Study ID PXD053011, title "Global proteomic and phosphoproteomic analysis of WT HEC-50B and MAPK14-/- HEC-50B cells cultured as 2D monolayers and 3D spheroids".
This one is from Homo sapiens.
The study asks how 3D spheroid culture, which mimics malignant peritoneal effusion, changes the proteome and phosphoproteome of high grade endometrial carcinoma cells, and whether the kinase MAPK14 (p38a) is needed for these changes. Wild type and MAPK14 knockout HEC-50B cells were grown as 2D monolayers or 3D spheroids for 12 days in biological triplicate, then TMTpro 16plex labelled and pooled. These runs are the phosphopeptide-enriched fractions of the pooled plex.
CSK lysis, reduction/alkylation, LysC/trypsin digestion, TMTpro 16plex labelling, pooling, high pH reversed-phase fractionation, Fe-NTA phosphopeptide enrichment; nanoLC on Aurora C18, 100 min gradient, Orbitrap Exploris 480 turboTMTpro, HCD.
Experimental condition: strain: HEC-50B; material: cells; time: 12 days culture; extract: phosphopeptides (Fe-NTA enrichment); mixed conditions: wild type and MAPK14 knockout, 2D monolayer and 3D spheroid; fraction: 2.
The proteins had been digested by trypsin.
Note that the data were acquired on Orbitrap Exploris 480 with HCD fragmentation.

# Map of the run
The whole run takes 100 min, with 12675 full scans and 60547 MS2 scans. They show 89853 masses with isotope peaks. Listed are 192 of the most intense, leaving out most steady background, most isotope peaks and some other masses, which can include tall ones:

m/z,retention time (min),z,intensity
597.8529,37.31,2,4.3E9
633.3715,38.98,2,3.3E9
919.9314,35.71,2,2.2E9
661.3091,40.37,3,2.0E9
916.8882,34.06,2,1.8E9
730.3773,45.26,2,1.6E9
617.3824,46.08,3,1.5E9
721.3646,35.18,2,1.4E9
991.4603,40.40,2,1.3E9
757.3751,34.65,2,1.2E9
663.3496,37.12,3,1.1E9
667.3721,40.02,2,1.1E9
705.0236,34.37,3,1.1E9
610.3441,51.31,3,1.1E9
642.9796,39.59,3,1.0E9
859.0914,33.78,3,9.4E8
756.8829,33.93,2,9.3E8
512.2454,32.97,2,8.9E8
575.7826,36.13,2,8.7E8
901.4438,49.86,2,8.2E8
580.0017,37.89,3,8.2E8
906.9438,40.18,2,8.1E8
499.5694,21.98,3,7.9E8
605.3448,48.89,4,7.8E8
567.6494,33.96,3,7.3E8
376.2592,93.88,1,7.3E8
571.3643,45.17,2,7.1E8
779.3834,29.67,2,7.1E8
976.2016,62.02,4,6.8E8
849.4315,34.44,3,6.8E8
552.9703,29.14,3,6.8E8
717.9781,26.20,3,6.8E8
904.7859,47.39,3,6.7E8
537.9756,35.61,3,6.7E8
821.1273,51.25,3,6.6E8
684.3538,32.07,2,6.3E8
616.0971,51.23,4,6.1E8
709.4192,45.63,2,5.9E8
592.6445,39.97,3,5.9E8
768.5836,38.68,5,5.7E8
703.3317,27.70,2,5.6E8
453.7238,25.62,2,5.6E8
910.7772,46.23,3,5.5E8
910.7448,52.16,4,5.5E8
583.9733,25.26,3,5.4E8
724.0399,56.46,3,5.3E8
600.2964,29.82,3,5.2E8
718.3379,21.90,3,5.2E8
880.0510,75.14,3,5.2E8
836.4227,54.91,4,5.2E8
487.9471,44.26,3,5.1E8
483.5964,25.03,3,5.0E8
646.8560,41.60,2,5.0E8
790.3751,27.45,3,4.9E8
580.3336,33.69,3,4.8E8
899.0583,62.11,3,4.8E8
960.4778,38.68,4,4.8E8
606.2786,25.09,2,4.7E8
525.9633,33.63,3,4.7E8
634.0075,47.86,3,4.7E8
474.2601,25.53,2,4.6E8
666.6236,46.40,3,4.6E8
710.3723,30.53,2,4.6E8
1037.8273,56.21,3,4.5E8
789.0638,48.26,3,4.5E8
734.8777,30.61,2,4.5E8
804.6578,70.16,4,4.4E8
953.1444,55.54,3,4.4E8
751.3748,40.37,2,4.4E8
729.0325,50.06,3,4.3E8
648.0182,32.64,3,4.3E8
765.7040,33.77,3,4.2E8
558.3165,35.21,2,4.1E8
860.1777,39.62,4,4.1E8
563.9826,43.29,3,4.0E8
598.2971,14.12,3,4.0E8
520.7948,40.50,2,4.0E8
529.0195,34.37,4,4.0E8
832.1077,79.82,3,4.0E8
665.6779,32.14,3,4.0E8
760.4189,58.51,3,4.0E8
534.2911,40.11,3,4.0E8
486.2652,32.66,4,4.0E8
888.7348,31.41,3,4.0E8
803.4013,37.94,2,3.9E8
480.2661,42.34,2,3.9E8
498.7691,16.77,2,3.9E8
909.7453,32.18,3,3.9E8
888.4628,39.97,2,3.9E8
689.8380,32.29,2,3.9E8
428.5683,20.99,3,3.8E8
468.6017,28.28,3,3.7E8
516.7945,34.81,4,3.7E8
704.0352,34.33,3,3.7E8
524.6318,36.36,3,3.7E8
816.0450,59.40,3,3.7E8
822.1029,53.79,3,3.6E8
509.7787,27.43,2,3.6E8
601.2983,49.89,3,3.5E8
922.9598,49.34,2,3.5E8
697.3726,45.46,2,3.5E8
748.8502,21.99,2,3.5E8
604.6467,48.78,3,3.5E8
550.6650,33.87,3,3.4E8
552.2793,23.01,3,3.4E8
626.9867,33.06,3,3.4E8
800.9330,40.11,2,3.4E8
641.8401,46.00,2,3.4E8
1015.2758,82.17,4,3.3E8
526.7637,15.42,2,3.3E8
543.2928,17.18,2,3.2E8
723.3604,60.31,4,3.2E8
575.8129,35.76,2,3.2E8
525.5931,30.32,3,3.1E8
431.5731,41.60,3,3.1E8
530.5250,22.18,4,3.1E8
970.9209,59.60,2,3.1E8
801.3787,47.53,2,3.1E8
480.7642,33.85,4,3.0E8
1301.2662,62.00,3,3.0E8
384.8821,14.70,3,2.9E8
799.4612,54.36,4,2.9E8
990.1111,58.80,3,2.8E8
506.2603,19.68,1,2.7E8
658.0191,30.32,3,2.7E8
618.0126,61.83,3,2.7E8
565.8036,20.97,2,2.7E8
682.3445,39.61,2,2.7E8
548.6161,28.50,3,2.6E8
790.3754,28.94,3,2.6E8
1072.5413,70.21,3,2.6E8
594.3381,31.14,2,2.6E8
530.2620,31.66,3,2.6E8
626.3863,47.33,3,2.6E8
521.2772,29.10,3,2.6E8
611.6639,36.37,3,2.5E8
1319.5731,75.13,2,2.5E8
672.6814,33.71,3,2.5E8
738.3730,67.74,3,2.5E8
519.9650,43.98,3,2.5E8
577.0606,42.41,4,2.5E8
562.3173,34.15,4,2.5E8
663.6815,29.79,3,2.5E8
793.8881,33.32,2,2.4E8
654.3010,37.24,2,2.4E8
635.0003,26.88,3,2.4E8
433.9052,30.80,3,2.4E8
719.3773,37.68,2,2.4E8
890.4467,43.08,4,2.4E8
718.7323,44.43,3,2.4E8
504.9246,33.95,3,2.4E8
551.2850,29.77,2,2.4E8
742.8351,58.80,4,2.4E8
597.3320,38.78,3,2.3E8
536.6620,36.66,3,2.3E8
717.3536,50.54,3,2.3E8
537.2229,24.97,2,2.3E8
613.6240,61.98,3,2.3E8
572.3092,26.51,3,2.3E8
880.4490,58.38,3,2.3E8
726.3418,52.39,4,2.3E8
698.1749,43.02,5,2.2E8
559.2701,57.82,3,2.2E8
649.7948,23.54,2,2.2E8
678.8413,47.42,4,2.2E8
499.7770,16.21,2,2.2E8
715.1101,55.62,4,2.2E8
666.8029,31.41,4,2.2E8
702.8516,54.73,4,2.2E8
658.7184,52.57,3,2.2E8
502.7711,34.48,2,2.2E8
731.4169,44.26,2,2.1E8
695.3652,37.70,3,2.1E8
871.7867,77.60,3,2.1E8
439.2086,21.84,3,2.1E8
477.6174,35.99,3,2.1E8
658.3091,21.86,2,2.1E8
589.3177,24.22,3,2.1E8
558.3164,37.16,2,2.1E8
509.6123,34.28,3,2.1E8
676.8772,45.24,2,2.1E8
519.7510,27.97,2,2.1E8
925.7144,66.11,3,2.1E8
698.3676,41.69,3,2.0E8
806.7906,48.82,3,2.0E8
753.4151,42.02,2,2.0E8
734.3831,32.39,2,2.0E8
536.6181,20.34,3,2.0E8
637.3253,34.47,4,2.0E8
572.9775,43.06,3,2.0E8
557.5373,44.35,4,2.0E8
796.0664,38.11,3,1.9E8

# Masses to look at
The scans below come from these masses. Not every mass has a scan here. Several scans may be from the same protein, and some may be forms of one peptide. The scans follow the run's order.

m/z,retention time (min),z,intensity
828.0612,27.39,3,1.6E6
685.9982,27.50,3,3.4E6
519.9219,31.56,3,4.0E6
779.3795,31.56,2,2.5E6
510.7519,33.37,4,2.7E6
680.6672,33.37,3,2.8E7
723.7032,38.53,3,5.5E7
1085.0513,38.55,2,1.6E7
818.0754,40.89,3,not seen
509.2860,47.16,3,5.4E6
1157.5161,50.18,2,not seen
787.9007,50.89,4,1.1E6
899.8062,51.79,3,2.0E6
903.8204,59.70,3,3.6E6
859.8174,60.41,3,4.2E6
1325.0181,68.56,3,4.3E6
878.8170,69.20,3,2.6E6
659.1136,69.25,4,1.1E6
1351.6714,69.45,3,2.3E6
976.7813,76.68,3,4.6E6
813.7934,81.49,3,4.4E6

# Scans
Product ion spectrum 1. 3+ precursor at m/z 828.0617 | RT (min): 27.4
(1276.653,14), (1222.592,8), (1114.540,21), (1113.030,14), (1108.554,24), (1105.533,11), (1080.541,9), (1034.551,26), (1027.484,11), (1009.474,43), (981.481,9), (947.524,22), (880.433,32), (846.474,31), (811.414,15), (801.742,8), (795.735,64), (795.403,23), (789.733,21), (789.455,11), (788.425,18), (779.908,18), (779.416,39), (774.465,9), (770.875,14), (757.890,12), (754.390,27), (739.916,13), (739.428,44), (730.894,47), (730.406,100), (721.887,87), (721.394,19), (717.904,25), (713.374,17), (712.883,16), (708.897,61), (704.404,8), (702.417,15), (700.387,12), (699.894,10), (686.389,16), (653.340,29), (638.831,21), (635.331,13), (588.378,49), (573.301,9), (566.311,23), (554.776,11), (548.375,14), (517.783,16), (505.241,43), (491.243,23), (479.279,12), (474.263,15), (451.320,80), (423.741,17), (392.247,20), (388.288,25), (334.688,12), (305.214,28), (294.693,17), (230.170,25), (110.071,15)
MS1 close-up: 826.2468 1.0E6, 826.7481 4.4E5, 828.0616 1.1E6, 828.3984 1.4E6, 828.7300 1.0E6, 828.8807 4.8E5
Suggested sequence: [TMTpro]-SSSSTGS[Phospho]EVGGQSTGSNHK[TMTpro]
How sure: almost certain
Peaks accounted for: 451.320 y1+ | 588.378 y2+ | 294.693 y2++ | 702.417 y3+ | 789.455 y4+ | 846.474 y5+ | 423.741 y5++ | 947.524 y6+ | 474.263 y6++ | 1034.551 y7+ | 517.783 y7++ | 1276.653 y10+ | 638.831 y10++ | 392.247 b1+ | 479.279 b2+ | 566.311 b3+ | 653.340 b4+ | 754.390 b5+ | 811.414 b6+ | 573.301 y8-NH3++ | 635.331 b4-H2O+ | 880.433 b7-H3PO4+ | 1009.474 b8-H3PO4+ | 1108.554 b9-H3PO4+ | 1222.592 b11-H3PO4+ | 795.403 prec-H3PO4+++ | 110.071 immonium H | 305.214 tag ion | 795.735 prec-H3PO4+++ isotope

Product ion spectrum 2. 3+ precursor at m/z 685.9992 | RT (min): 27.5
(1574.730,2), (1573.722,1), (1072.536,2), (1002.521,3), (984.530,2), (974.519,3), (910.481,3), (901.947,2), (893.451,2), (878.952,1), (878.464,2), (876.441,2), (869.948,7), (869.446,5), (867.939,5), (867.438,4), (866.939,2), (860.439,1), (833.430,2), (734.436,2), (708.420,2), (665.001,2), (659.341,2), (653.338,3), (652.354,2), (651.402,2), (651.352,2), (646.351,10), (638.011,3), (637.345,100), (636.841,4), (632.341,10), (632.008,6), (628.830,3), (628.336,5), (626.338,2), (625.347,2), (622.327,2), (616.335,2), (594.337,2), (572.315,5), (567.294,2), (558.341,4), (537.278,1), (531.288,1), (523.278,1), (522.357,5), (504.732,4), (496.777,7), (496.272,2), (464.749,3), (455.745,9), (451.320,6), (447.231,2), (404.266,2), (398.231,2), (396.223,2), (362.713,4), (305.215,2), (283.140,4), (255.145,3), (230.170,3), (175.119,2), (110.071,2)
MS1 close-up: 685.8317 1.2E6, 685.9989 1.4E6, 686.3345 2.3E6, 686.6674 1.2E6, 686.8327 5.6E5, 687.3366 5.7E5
Suggested sequence: [TMTpro]-HRGS[Phospho]ADYSM[Oxidation]EAK[TMTpro]
How sure: highly likely
Peaks accounted for: 451.320 y1+ | 522.357 y2+ | 651.402 y3+ | 504.732 b6++ | 734.436 y4-CH4SO+ | 984.530 y6-CH4SO+ | 362.713 b4-H3PO4++ | 398.231 b5-H3PO4++ | 910.481 b6-H3PO4+ | 455.745 b6-H3PO4++ | 537.278 b7-H3PO4++ | 653.338 prec-H3PO4+++ | 110.071 immonium H | 305.215 tag ion

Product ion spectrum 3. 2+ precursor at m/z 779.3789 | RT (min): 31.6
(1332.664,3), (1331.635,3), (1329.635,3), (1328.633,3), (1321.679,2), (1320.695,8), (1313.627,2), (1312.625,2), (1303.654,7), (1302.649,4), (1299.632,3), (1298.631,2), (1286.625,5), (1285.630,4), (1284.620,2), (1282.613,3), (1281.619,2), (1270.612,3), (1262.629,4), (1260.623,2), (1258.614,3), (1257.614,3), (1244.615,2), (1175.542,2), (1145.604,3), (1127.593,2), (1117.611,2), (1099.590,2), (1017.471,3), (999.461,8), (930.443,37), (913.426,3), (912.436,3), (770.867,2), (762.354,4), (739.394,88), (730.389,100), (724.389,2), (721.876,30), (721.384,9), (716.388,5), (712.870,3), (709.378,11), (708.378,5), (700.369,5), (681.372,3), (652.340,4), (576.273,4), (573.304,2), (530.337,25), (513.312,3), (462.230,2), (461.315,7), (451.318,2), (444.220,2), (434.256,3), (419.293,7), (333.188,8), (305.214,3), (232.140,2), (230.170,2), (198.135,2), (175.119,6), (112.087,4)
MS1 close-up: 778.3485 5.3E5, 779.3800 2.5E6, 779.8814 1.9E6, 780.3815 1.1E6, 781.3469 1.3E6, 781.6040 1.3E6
Suggested sequence: [TMTpro]-RS[Phospho]PAWNETGR
How sure: almost certain
Peaks accounted for: 175.119 y1+ | 232.140 y2+ | 333.188 y3+ | 462.230 y4+ | 576.273 y5+ | 762.354 y6+ | 930.443 y8+ | 461.315 b1+ | 444.220 y4-H2O+ | 912.436 y8-H2O+ | 999.461 y9-H3PO4+ | 530.337 b2-H3PO4+ | 1127.593 b7-H3PO4+ | 730.389 prec-H3PO4++ | 770.867 prec-NH3++ | 112.087 immonium R-NH3 | 305.214 tag ion

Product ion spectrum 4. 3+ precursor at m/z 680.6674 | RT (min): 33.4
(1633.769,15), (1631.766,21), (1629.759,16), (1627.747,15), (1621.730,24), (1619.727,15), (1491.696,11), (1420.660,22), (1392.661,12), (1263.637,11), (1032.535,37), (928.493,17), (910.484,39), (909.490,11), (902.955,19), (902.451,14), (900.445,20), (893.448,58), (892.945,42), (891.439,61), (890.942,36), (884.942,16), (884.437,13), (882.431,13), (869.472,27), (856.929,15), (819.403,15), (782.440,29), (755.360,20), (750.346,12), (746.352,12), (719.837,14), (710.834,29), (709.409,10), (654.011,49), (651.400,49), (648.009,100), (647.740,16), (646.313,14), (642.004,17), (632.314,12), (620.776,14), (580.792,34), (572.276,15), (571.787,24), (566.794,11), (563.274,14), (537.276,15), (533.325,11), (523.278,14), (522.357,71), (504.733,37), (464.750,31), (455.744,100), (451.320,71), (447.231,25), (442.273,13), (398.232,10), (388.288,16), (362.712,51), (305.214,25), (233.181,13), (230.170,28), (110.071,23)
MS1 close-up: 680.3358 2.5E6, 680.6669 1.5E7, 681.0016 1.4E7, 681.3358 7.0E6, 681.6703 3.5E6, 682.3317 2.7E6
Relative to scan 2, the neutral mass is about 16.00 Da lighter. Shared peaks include that scan's b6++, y1+, y2+ and y3+.
Suggested sequence: [TMTpro]-HRGS[Phospho]ADYSMEAK[TMTpro]
How sure: almost certain
Peaks accounted for: 451.320 y1+ | 522.357 y2+ | 651.400 y3+ | 782.440 y4+ | 869.472 y5+ | 1032.535 y6+ | 442.273 b1+ | 504.733 b6++ | 362.712 b4-H3PO4++ | 398.232 b5-H3PO4++ | 910.484 b6-H3PO4+ | 455.744 b6-H3PO4++ | 537.276 b7-H3PO4++ | 580.792 b8-H3PO4++ | 620.776 b8-H2O++ | 646.313 b9-H3PO4++ | 1420.660 b10-H3PO4+ | 710.834 b10-H3PO4++ | 1491.696 b11-H3PO4+ | 746.352 b11-H3PO4++ | 648.009 prec-H3PO4+++ | 110.071 immonium H | 305.214 tag ion

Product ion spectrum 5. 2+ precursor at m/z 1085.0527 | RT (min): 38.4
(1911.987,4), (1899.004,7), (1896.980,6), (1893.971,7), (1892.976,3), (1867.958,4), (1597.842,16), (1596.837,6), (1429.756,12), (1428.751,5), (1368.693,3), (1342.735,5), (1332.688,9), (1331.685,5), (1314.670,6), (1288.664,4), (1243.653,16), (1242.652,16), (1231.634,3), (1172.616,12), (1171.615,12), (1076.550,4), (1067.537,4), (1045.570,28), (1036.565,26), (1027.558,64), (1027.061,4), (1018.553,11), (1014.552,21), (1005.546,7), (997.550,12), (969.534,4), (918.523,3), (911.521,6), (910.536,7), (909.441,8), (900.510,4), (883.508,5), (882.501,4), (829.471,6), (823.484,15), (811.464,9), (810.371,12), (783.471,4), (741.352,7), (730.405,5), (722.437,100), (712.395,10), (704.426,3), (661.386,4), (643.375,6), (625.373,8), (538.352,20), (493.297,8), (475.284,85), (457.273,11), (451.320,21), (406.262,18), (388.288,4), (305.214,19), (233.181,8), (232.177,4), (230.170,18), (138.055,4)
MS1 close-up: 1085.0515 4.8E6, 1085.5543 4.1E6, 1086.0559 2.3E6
Suggested sequence: [TMTpro]-TS[Phospho]PASVASSSSTPSSK[TMTpro]
How sure: almost certain
Peaks accounted for: 451.320 y1+ | 538.352 y2+ | 722.437 y4+ | 823.484 y5+ | 997.550 y7+ | 1171.615 y9+ | 1242.652 y10+ | 1428.751 y12+ | 1596.837 y14+ | 406.262 b1+ | 741.352 b4+ | 704.426 y4-H2O+ | 475.284 b2-H3PO4+ | 643.375 b4-H3PO4+ | 730.405 b5-H3PO4+ | 810.371 b5-H2O+ | 829.471 b6-H3PO4+ | 909.441 b6-H2O+ | 900.510 b7-H3PO4+ | 305.214 tag ion | 1172.616 y9+ isotope | 1243.653 y10+ isotope

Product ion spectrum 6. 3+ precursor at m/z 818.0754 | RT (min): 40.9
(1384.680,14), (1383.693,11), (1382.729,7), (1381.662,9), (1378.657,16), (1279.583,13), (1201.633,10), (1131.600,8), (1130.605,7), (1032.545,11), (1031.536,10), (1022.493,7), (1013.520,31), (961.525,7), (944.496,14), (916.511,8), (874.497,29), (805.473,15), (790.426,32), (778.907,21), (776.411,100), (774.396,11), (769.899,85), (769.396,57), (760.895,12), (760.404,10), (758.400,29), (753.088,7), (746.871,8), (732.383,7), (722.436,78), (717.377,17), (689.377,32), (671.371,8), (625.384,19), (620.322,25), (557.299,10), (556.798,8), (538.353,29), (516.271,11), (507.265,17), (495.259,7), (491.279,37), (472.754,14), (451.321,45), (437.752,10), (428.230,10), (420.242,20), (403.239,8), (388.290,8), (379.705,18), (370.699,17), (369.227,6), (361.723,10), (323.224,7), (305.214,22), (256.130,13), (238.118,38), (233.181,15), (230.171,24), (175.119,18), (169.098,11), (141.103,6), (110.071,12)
Relative to scan 5, the neutral mass is about 283.11 Da heavier. Recurring here: that scan's y1+, y2+ and y4+. Moved by the same mass: that scan's b1+ to 689.377 (b4+ here).
Suggested sequence: [TMTpro]-DAPTSPASVASSSST[Phospho]PSSK[TMTpro]
How sure: highly likely
Peaks accounted for: 451.321 y1+ | 538.353 y2+ | 625.384 y3+ | 722.436 y4+ | 361.723 y4++ | 420.242 b1+ | 491.279 b2+ | 689.377 b4+ | 776.411 b5+ | 944.496 b7+ | 1031.536 b8+ | 1130.605 b9+ | 1201.633 b10+ | 805.473 y5-H3PO4+ | 403.239 y5-H3PO4++ | 671.371 b4-H2O+ | 758.400 b5-H2O+ | 1013.520 b8-H2O+ | 916.511 a7+ | 141.103 AP-CO internal | 169.098 AP internal | 238.118 SPA-H2O internal | 256.130 SPA internal | 305.214 tag ion | 1032.545 b8+ isotope | 1131.600 b9+ isotope

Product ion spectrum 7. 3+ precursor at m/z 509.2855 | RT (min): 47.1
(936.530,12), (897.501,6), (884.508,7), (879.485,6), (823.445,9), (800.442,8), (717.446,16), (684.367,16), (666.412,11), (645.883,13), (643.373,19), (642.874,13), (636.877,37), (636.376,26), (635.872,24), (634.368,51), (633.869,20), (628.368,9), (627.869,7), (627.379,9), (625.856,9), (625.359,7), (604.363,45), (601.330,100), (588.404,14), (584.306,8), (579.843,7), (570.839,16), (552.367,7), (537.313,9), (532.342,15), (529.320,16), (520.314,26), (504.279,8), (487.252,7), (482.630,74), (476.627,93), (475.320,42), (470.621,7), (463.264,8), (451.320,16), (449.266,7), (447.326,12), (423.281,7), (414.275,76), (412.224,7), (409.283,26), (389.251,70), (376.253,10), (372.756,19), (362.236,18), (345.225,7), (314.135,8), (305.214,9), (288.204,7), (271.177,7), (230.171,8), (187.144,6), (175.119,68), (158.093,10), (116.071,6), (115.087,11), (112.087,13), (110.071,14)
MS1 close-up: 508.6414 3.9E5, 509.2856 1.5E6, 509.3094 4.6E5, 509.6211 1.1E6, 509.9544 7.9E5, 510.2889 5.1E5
Suggested sequence: [TMTpro]-GILRT[Phospho]PDTIR
How sure: almost certain
Peaks accounted for: 175.119 y1+ | 288.204 y2+ | 389.251 y3+ | 504.279 y4+ | 601.330 y5+ | 362.236 b1+ | 475.320 b2+ | 588.404 b3+ | 372.756 b4++ | 463.264 b5++ | 158.093 y1-NH3+ | 271.177 y2-NH3+ | 487.252 y4-NH3+ | 584.306 y5-NH3+ | 684.367 y6-H3PO4+ | 414.275 b5-H3PO4++ | 520.314 b7-H3PO4++ | 570.839 b8-H3PO4++ | 627.379 b9-H3PO4++ | 447.326 a2+ | 476.627 prec-H3PO4+++ | 314.135 PDT internal | 112.087 immonium R-NH3 | 305.214 tag ion

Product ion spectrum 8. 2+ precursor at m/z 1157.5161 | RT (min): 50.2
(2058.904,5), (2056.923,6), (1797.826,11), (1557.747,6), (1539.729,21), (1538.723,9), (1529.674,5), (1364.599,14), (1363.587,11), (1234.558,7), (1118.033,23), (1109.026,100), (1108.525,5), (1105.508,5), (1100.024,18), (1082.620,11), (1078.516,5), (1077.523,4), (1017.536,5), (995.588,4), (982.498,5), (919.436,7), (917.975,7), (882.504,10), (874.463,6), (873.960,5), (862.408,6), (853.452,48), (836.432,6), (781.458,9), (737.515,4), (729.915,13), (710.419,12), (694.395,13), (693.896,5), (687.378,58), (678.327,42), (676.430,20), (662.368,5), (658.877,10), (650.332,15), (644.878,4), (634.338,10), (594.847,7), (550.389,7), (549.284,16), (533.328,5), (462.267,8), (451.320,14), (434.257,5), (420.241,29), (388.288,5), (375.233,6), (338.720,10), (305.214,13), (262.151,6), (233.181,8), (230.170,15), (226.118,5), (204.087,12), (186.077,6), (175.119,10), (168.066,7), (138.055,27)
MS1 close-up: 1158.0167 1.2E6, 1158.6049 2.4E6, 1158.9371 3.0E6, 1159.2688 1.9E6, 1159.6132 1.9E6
Suggested sequence: [TMTpro]-DEEPSGWEEPS[Phospho]PQSISR
How sure: almost certain
Peaks accounted for: 175.119 y1+ | 262.151 y2+ | 375.233 y3+ | 462.267 y4+ | 687.378 y6+ | 420.241 b1+ | 549.284 b2+ | 678.327 b3+ | 862.408 b5+ | 919.436 b6+ | 1105.508 b7+ | 1234.558 b8+ | 1363.587 b9+ | 853.452 y8-H3PO4+ | 982.498 y9-H3PO4+ | 1538.723 y14-H3PO4+ | 1529.674 b11-H3PO4+ | 650.332 a3+ | 1077.523 a7+ | 1108.525 prec-H3PO4++ | 305.214 tag ion | 1364.599 b9+ isotope

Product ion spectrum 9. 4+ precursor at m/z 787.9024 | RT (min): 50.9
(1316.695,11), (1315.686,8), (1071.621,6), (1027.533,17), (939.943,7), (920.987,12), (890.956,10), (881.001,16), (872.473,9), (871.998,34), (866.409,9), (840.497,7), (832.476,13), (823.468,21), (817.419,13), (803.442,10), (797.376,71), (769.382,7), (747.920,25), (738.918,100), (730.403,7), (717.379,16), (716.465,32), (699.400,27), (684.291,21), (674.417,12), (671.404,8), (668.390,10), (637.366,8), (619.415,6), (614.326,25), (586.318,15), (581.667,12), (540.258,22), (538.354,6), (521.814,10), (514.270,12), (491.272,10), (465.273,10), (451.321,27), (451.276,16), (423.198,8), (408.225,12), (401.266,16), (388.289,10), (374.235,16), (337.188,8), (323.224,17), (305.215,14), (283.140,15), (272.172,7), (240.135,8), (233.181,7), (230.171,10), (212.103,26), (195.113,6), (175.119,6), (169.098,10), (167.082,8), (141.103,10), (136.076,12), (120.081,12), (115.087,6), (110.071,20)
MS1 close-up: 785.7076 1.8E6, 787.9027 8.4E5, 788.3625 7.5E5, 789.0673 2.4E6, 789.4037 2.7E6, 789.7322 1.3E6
Suggested sequence: [TMTpro]-S[Phospho]PDLPNAASAPPAAAPEAPRS[Phospho]PPAK[TMTpro]
How sure: highly likely
Peaks accounted for: 451.321 y1+ | 619.415 y3+ | 716.465 y4+ | 717.379 y10++ | 920.987 y15++ | 614.326 y15+++ | 684.291 b3+ | 797.376 b4+ | 668.390 y10-H3PO4++ | 823.468 y14-H3PO4++ | 871.998 y15-H3PO4++ | 586.318 b3-H3PO4+ | 699.400 b4-H3PO4+ | 769.382 a4+ | 240.135 PAA internal | 283.140 PNA internal | 337.188 APPA internal | 408.225 PPAAA internal | 305.215 tag ion

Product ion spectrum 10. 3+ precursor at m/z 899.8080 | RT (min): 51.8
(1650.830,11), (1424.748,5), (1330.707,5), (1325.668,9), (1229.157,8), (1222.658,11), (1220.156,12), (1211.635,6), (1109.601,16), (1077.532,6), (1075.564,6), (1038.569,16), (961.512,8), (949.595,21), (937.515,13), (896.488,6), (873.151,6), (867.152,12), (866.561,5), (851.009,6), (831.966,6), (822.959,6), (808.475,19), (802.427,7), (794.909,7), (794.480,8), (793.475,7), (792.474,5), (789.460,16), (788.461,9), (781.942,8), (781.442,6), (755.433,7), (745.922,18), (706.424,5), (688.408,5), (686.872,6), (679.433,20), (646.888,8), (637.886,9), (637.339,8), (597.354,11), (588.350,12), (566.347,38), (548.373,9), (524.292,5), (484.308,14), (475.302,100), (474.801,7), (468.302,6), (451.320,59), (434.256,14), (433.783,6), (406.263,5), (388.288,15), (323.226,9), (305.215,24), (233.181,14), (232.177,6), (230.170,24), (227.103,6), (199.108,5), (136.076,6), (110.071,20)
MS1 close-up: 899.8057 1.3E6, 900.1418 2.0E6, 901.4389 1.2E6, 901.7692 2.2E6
Suggested sequence: [TMTpro]-EK[TMTpro]T[Phospho]PEVTDATEEIDK[TMTpro]
How sure: almost certain
Peaks accounted for: 451.320 y1+ | 566.347 y2+ | 679.433 y3+ | 808.475 y4+ | 937.515 y5+ | 1038.569 y6+ | 1109.601 y7+ | 1325.668 y9+ | 1424.748 y10+ | 1650.830 y12+ | 434.256 b1+ | 866.561 b2+ | 433.783 b2++ | 524.292 b3++ | 637.339 b5++ | 686.872 b6++ | 794.909 b8++ | 949.595 b3-H3PO4+ | 475.302 b3-H3PO4++ | 588.350 b5-H3PO4++ | 637.886 b6-H3PO4++ | 688.408 b7-H3PO4++ | 745.922 b8-H3PO4++ | 781.442 b9-H3PO4++ | 831.966 b10-H3PO4++ | 896.488 b11-H3PO4++ | 406.263 a1+ | 867.152 prec-H3PO4+++ | 199.108 PE-CO internal | 227.103 PE internal | 305.215 tag ion | 781.942 b9-H3PO4++ isotope

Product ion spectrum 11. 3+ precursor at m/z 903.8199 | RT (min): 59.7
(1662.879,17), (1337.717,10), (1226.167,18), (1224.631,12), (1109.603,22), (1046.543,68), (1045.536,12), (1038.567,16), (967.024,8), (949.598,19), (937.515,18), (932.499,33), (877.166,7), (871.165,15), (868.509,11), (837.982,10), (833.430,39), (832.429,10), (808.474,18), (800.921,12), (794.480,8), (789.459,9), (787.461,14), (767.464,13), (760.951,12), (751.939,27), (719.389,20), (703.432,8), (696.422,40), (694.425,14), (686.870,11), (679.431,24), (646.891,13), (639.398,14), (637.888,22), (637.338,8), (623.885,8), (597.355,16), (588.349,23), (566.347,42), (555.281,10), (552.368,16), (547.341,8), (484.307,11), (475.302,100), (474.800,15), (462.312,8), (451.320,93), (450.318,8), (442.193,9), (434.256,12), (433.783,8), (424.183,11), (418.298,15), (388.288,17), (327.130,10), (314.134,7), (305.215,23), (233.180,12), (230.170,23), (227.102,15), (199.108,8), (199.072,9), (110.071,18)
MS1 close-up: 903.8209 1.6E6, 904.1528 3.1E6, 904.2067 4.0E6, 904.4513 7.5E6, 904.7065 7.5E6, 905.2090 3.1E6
Suggested sequence: [TMTpro]-EK[TMTpro]T[Phospho]PEVIDATEEIDK[TMTpro]
How sure: almost certain
Peaks accounted for: 451.320 y1+ | 566.347 y2+ | 679.431 y3+ | 808.474 y4+ | 937.515 y5+ | 1038.567 y6+ | 1109.603 y7+ | 1224.631 y8+ | 1337.717 y9+ | 1662.879 y12+ | 434.256 b1+ | 433.783 b2++ | 637.338 b5++ | 686.870 b6++ | 800.921 b8++ | 949.598 b3-H3PO4+ | 475.302 b3-H3PO4++ | 588.349 b5-H3PO4++ | 637.888 b6-H3PO4++ | 694.425 b7-H3PO4++ | 751.939 b8-H3PO4++ | 787.461 b9-H3PO4++ | 837.982 b10-H3PO4++ | 967.024 b12-H3PO4++ | 871.165 prec-H3PO4+++ | 199.108 PE-CO internal | 227.102 PE internal | 305.215 tag ion

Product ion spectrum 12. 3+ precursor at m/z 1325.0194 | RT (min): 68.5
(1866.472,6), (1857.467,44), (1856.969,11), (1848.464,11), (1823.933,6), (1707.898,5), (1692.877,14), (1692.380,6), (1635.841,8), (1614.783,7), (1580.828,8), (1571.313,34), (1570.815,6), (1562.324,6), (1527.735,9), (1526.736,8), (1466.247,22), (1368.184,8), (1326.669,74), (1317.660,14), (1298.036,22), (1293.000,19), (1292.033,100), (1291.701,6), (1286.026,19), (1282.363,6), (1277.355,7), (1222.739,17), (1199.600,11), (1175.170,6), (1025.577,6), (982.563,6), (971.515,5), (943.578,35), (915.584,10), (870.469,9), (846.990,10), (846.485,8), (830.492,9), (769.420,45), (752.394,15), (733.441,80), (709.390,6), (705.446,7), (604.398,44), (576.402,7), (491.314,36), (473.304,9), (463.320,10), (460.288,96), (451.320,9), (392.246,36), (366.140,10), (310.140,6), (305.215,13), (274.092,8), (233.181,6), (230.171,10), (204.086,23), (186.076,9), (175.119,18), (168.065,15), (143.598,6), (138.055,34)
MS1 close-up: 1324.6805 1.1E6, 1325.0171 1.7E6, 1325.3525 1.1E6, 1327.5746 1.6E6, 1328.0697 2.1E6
Suggested sequence: [TMTpro]-SVIEPLPVT[Phospho]PTRDVATSPISPTENNTTPPDALTR with an M+2 precursor
How sure: more likely than not
Alternative assignments: [TMTpro]-SVIEPLPVT[Phospho]PTRDVATSPISPTENN[Deamidated]TTPPDALTR with an M+1 precursor [less likely]; [TMTpro]-SVIEPLPVT[Phospho]PTRDVATSPISPTEN[Deamidated]NTTPPDALTR with an M+1 precursor [less likely]
Either deamidation, or the instrument picked a heavier isotope.
Peaks accounted for under the best match: 175.119 y1+ | 460.288 y4+ | 769.420 y7+ | 870.469 y8+ | 971.515 y9+ | 1199.600 y11+ | 1526.736 y14+ | 392.246 b1+ | 491.314 b2+ | 604.398 b3+ | 733.441 b4+ | 830.492 b5+ | 943.578 b6+ | 752.394 y7-NH3+ | 1317.660 y25-NH3++ | 1570.815 y30-H3PO4++ | 473.304 b2-H2O+ | 1222.739 b9-H3PO4+ | 846.485 b13-H3PO4++ | 1025.577 b17-H3PO4++ | 463.320 a2+ | 576.402 a3+ | 705.446 a4+ | 915.584 a6+ | 1291.701 prec-H3PO4+++ | 310.140 PPD internal | 305.215 tag ion | 846.990 b13-H3PO4++ isotope | 1292.033 prec-H3PO4+++ isotope | 1527.735 y14+ isotope | 1571.313 y30-H3PO4++ isotope

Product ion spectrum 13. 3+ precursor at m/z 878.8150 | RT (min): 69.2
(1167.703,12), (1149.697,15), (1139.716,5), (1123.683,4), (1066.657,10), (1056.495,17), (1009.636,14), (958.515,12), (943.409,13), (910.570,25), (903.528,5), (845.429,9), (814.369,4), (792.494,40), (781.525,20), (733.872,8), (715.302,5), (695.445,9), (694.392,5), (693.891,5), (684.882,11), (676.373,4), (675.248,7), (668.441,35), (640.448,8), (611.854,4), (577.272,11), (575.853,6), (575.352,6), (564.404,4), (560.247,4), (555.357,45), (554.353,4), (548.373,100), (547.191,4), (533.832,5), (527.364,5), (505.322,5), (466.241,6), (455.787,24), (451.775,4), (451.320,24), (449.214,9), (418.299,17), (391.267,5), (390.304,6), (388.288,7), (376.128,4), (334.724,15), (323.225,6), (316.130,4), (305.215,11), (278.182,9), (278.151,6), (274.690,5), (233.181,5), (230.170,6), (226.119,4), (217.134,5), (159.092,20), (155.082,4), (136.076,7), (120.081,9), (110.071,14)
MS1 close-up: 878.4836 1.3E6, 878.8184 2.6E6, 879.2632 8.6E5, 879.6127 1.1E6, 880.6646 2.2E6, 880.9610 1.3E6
Suggested sequence: [TMTpro]-LHIIEVGTPPT[Phospho]GNQPFPK[TMTpro] with an M+1 precursor
How sure: more likely than not
Alternative assignments: [TMTpro]-LHIIEVGT[Phospho]PPTGNQPFPK[TMTpro] with an M+1 precursor [less likely]
Positional isomers that this scan does not fully resolve.
Peaks accounted for under the best match: 451.320 y1+ | 548.373 y2+ | 274.690 y2++ | 695.445 y3+ | 792.494 y4+ | 733.872 y10++ | 418.299 b1+ | 555.357 b2+ | 278.182 b2++ | 668.441 b3+ | 334.724 b3++ | 781.525 b4+ | 391.267 b4++ | 910.570 b5+ | 455.787 b5++ | 1009.636 b6+ | 505.322 b6++ | 1066.657 b7+ | 533.832 b7++ | 1167.703 b8+ | 903.528 y5-NH3+ | 684.882 y10-H3PO4++ | 1149.697 b8-H2O+ | 575.352 b8-H2O++ | 390.304 a1+ | 527.364 a2+ | 640.448 a3+ | 1139.716 a8+ | 226.119 QP internal | 376.128 PPT[Phospho] internal | 547.191 PPT[Phospho]GN internal | 675.248 PPT[Phospho]GNQ internal | 110.071 immonium H | 120.081 immonium F | 305.215 tag ion | 575.853 b8-H2O++ isotope

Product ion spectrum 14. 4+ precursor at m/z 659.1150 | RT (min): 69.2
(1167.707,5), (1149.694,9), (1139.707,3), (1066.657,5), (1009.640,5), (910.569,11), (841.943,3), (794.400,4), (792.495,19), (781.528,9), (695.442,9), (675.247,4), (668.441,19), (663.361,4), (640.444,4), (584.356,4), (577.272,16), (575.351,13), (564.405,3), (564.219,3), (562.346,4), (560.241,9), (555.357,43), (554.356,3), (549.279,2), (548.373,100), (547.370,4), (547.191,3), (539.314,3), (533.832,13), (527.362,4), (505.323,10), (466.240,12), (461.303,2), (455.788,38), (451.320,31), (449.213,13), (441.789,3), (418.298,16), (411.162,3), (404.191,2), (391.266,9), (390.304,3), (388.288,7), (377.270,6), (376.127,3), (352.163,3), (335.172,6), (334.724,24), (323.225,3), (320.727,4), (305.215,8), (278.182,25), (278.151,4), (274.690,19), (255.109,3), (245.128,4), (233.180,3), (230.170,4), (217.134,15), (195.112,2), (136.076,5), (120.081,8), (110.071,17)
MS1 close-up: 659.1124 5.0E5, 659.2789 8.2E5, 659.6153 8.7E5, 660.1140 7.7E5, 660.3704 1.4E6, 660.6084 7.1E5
Suggested sequence: [TMTpro]-LHIIEVGTPPT[Phospho]GNQPFPK[TMTpro]
How sure: more likely than not
Alternative assignments: [TMTpro]-LHIIEVGT[Phospho]PPTGNQPFPK[TMTpro] [less likely]
Positional isomers that this scan does not fully resolve.
Peaks accounted for under the best match: 451.320 y1+ | 548.373 y2+ | 274.690 y2++ | 695.442 y3+ | 792.495 y4+ | 418.298 b1+ | 555.357 b2+ | 278.182 b2++ | 668.441 b3+ | 334.724 b3++ | 781.528 b4+ | 391.266 b4++ | 910.569 b5+ | 455.788 b5++ | 1009.640 b6+ | 505.323 b6++ | 1066.657 b7+ | 533.832 b7++ | 1167.707 b8+ | 584.356 b8++ | 1149.694 b8-H2O+ | 575.351 b8-H2O++ | 390.304 a1+ | 527.362 a2+ | 640.444 a3+ | 1139.707 a8+ | 195.112 PP internal | 217.134 PF-CO internal | 245.128 PF internal | 376.127 PPT[Phospho] internal | 547.191 PPT[Phospho]GN internal | 675.247 PPT[Phospho]GNQ internal | 110.071 immonium H | 120.081 immonium F | 305.215 tag ion

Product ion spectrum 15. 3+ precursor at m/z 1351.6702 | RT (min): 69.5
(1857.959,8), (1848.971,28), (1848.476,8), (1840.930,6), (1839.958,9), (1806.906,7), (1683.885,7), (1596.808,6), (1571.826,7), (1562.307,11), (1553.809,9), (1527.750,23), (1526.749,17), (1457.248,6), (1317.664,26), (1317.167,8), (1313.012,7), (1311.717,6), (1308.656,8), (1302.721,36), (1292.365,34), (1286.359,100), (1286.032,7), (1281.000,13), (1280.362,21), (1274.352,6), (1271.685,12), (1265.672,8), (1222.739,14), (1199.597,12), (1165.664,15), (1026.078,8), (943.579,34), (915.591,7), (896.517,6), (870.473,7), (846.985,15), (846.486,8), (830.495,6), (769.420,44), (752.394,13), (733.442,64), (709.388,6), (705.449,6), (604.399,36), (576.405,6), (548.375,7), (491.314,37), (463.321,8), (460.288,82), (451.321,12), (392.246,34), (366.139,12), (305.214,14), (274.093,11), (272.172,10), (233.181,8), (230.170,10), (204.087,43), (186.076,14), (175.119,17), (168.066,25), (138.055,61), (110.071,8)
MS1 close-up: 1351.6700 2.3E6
Suggested sequence: [TMTpro]-SVIEPLPVT[Phospho]PTRDVATSPIS[Phospho]PTENNTTPPDALTR with an M+2 precursor
How sure: about even
Alternative assignments: [TMTpro]-SVIEPLPVT[Phospho]PTRDVATS[Phospho]PISPTENNTTPPDALTR with an M+2 precursor [less likely]; [TMTpro]-SVIEPLPVT[Phospho]PTRDVAT[Phospho]SPISPTENNTTPPDALTR with an M+2 precursor [less likely]
Positional isomers that this scan does not fully resolve.
Peaks accounted for under the best match: 175.119 y1+ | 460.288 y4+ | 769.420 y7+ | 870.473 y8+ | 1199.597 y11+ | 1526.749 y14+ | 392.246 b1+ | 491.314 b2+ | 604.399 b3+ | 733.442 b4+ | 830.495 b5+ | 943.579 b6+ | 752.394 y7-NH3+ | 1317.167 y25-H3PO4++ | 1222.739 b9-H3PO4+ | 846.486 b13-H3PO4++ | 463.321 a2+ | 576.405 a3+ | 705.449 a4+ | 305.214 tag ion | 846.985 b13-H3PO4++ isotope | 1317.664 y25-H3PO4++ isotope | 1527.750 y14+ isotope

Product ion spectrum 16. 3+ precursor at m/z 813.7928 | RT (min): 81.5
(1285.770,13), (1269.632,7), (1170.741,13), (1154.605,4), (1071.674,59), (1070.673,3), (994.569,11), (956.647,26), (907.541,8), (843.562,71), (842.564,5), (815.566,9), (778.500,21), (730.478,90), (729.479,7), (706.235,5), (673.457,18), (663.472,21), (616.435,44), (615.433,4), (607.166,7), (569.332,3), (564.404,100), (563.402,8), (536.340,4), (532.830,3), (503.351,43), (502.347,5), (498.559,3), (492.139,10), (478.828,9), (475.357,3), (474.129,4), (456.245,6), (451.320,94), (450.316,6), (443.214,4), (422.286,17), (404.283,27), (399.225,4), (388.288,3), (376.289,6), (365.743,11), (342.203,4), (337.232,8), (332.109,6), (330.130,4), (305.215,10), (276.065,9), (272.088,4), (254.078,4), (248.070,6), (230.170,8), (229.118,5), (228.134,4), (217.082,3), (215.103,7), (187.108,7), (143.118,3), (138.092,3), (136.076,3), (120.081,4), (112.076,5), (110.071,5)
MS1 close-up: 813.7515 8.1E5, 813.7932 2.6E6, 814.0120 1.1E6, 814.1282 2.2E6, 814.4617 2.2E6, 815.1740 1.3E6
Suggested sequence: [TMTpro]-VVIGGLLDVDC[Carbamidomethyl]SEDVIK[TMTpro]
How sure: almost certain
Peaks accounted for: 451.320 y1+ | 564.404 y2+ | 663.472 y3+ | 778.500 y4+ | 907.541 y5+ | 994.569 y6+ | 1154.605 y7+ | 1269.632 y8+ | 404.283 b1+ | 503.351 b2+ | 616.435 b3+ | 673.457 b4+ | 730.478 b5+ | 843.562 b6+ | 956.647 b7+ | 1071.674 b8+ | 1170.741 b9+ | 1285.770 b10+ | 376.289 a1+ | 475.357 a2+ | 815.566 a6+ | 187.108 DV-CO internal | 215.103 DV internal | 217.082 SE internal | 228.134 IGG internal | 229.118 LD internal | 248.070 C[Carbamidomethyl]S internal | 276.065 DC[Carbamidomethyl] internal | 330.130 DVD internal | 332.109 SED internal | 342.203 LLD internal | 399.225 GLLD internal | 443.214 LDVD internal | 492.139 DC[Carbamidomethyl]SE internal | 305.215 tag ion

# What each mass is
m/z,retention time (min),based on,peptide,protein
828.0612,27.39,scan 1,[TMTpro]-SSSSTGS[Phospho]EVGGQSTGSNHK[TMTpro],TNRC6B
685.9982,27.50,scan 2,[TMTpro]-HRGS[Phospho]ADYSM[Oxidation]EAK[TMTpro],TLE3
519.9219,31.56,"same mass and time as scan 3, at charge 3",[TMTpro]-RS[Phospho]PAWNETGR,TNRC6B
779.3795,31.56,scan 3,[TMTpro]-RS[Phospho]PAWNETGR,TNRC6B
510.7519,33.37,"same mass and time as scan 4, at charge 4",[TMTpro]-HRGS[Phospho]ADYSMEAK[TMTpro],TLE3
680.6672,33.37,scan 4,[TMTpro]-HRGS[Phospho]ADYSMEAK[TMTpro],TLE3
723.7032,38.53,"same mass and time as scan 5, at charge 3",[TMTpro]-TS[Phospho]PASVASSSSTPSSK[TMTpro],TLE3
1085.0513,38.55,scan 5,[TMTpro]-TS[Phospho]PASVASSSSTPSSK[TMTpro],TLE3
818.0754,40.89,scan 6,[TMTpro]-DAPTSPASVASSSST[Phospho]PSSK[TMTpro],TLE3
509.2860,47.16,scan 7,[TMTpro]-GILRT[Phospho]PDTIR,CLTC
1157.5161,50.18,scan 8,[TMTpro]-DEEPSGWEEPS[Phospho]PQSISR,TNRC6B
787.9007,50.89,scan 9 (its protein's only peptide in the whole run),[TMTpro]-S[Phospho]PDLPNAASAPPAAAPEAPRS[Phospho]PPAK[TMTpro],PPM1J (rests on one peptide)
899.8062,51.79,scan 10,[TMTpro]-EK[TMTpro]T[Phospho]PEVTDATEEIDK[TMTpro],BDP1
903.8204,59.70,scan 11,[TMTpro]-EK[TMTpro]T[Phospho]PEVIDATEEIDK[TMTpro],BDP1
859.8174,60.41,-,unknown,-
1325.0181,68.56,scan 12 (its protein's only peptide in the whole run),[TMTpro]-SVIEPLPVT[Phospho]PTRDVATSPISPTENNTTPPDALTR with an M+2 precursor (uncertain),PAK1 (rests on one peptide)
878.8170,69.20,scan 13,[TMTpro]-LHIIEVGTPPT[Phospho]GNQPFPK[TMTpro] with an M+1 precursor (site uncertain),CLTC
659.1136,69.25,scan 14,[TMTpro]-LHIIEVGTPPT[Phospho]GNQPFPK[TMTpro] (site uncertain),CLTC
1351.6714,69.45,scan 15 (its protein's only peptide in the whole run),[TMTpro]-SVIEPLPVT[Phospho]PTRDVATSPIS[Phospho]PTENNTTPPDALTR with an M+2 precursor (site uncertain),PAK1 (rests on one peptide)
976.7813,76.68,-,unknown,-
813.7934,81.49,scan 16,[TMTpro]-VVIGGLLDVDC[Carbamidomethyl]SEDVIK[TMTpro],CLTC

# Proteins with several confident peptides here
- Scans 1, 3 and 8: 3 peptides of Trinucleotide repeat-containing gene 6B protein (TNRC6B, Q9UPQ9). These scans cover residues 561-579, 802-811 and 869-885 of its 1833 residues.
- Scans 2, 4, 5 and 6: 3 peptides of Transducin-like enhancer protein 3 (TLE3, Q04726). These scans cover residues 214-225 and 282-300 of its 772 residues.
- Scans 7, 13, 14 and 16: 3 peptides of Clathrin heavy chain 1 (CLTC, Q00610). These scans cover residues 228-245, 390-399 and 814-830 of its 1675 residues.
- Scans 10 and 11: 2 peptides of Transcription factor TFIIIB component B'' homolog (BDP1, A6H8Y1). These scans cover residues 913-927 and 968-982 of its 2624 residues.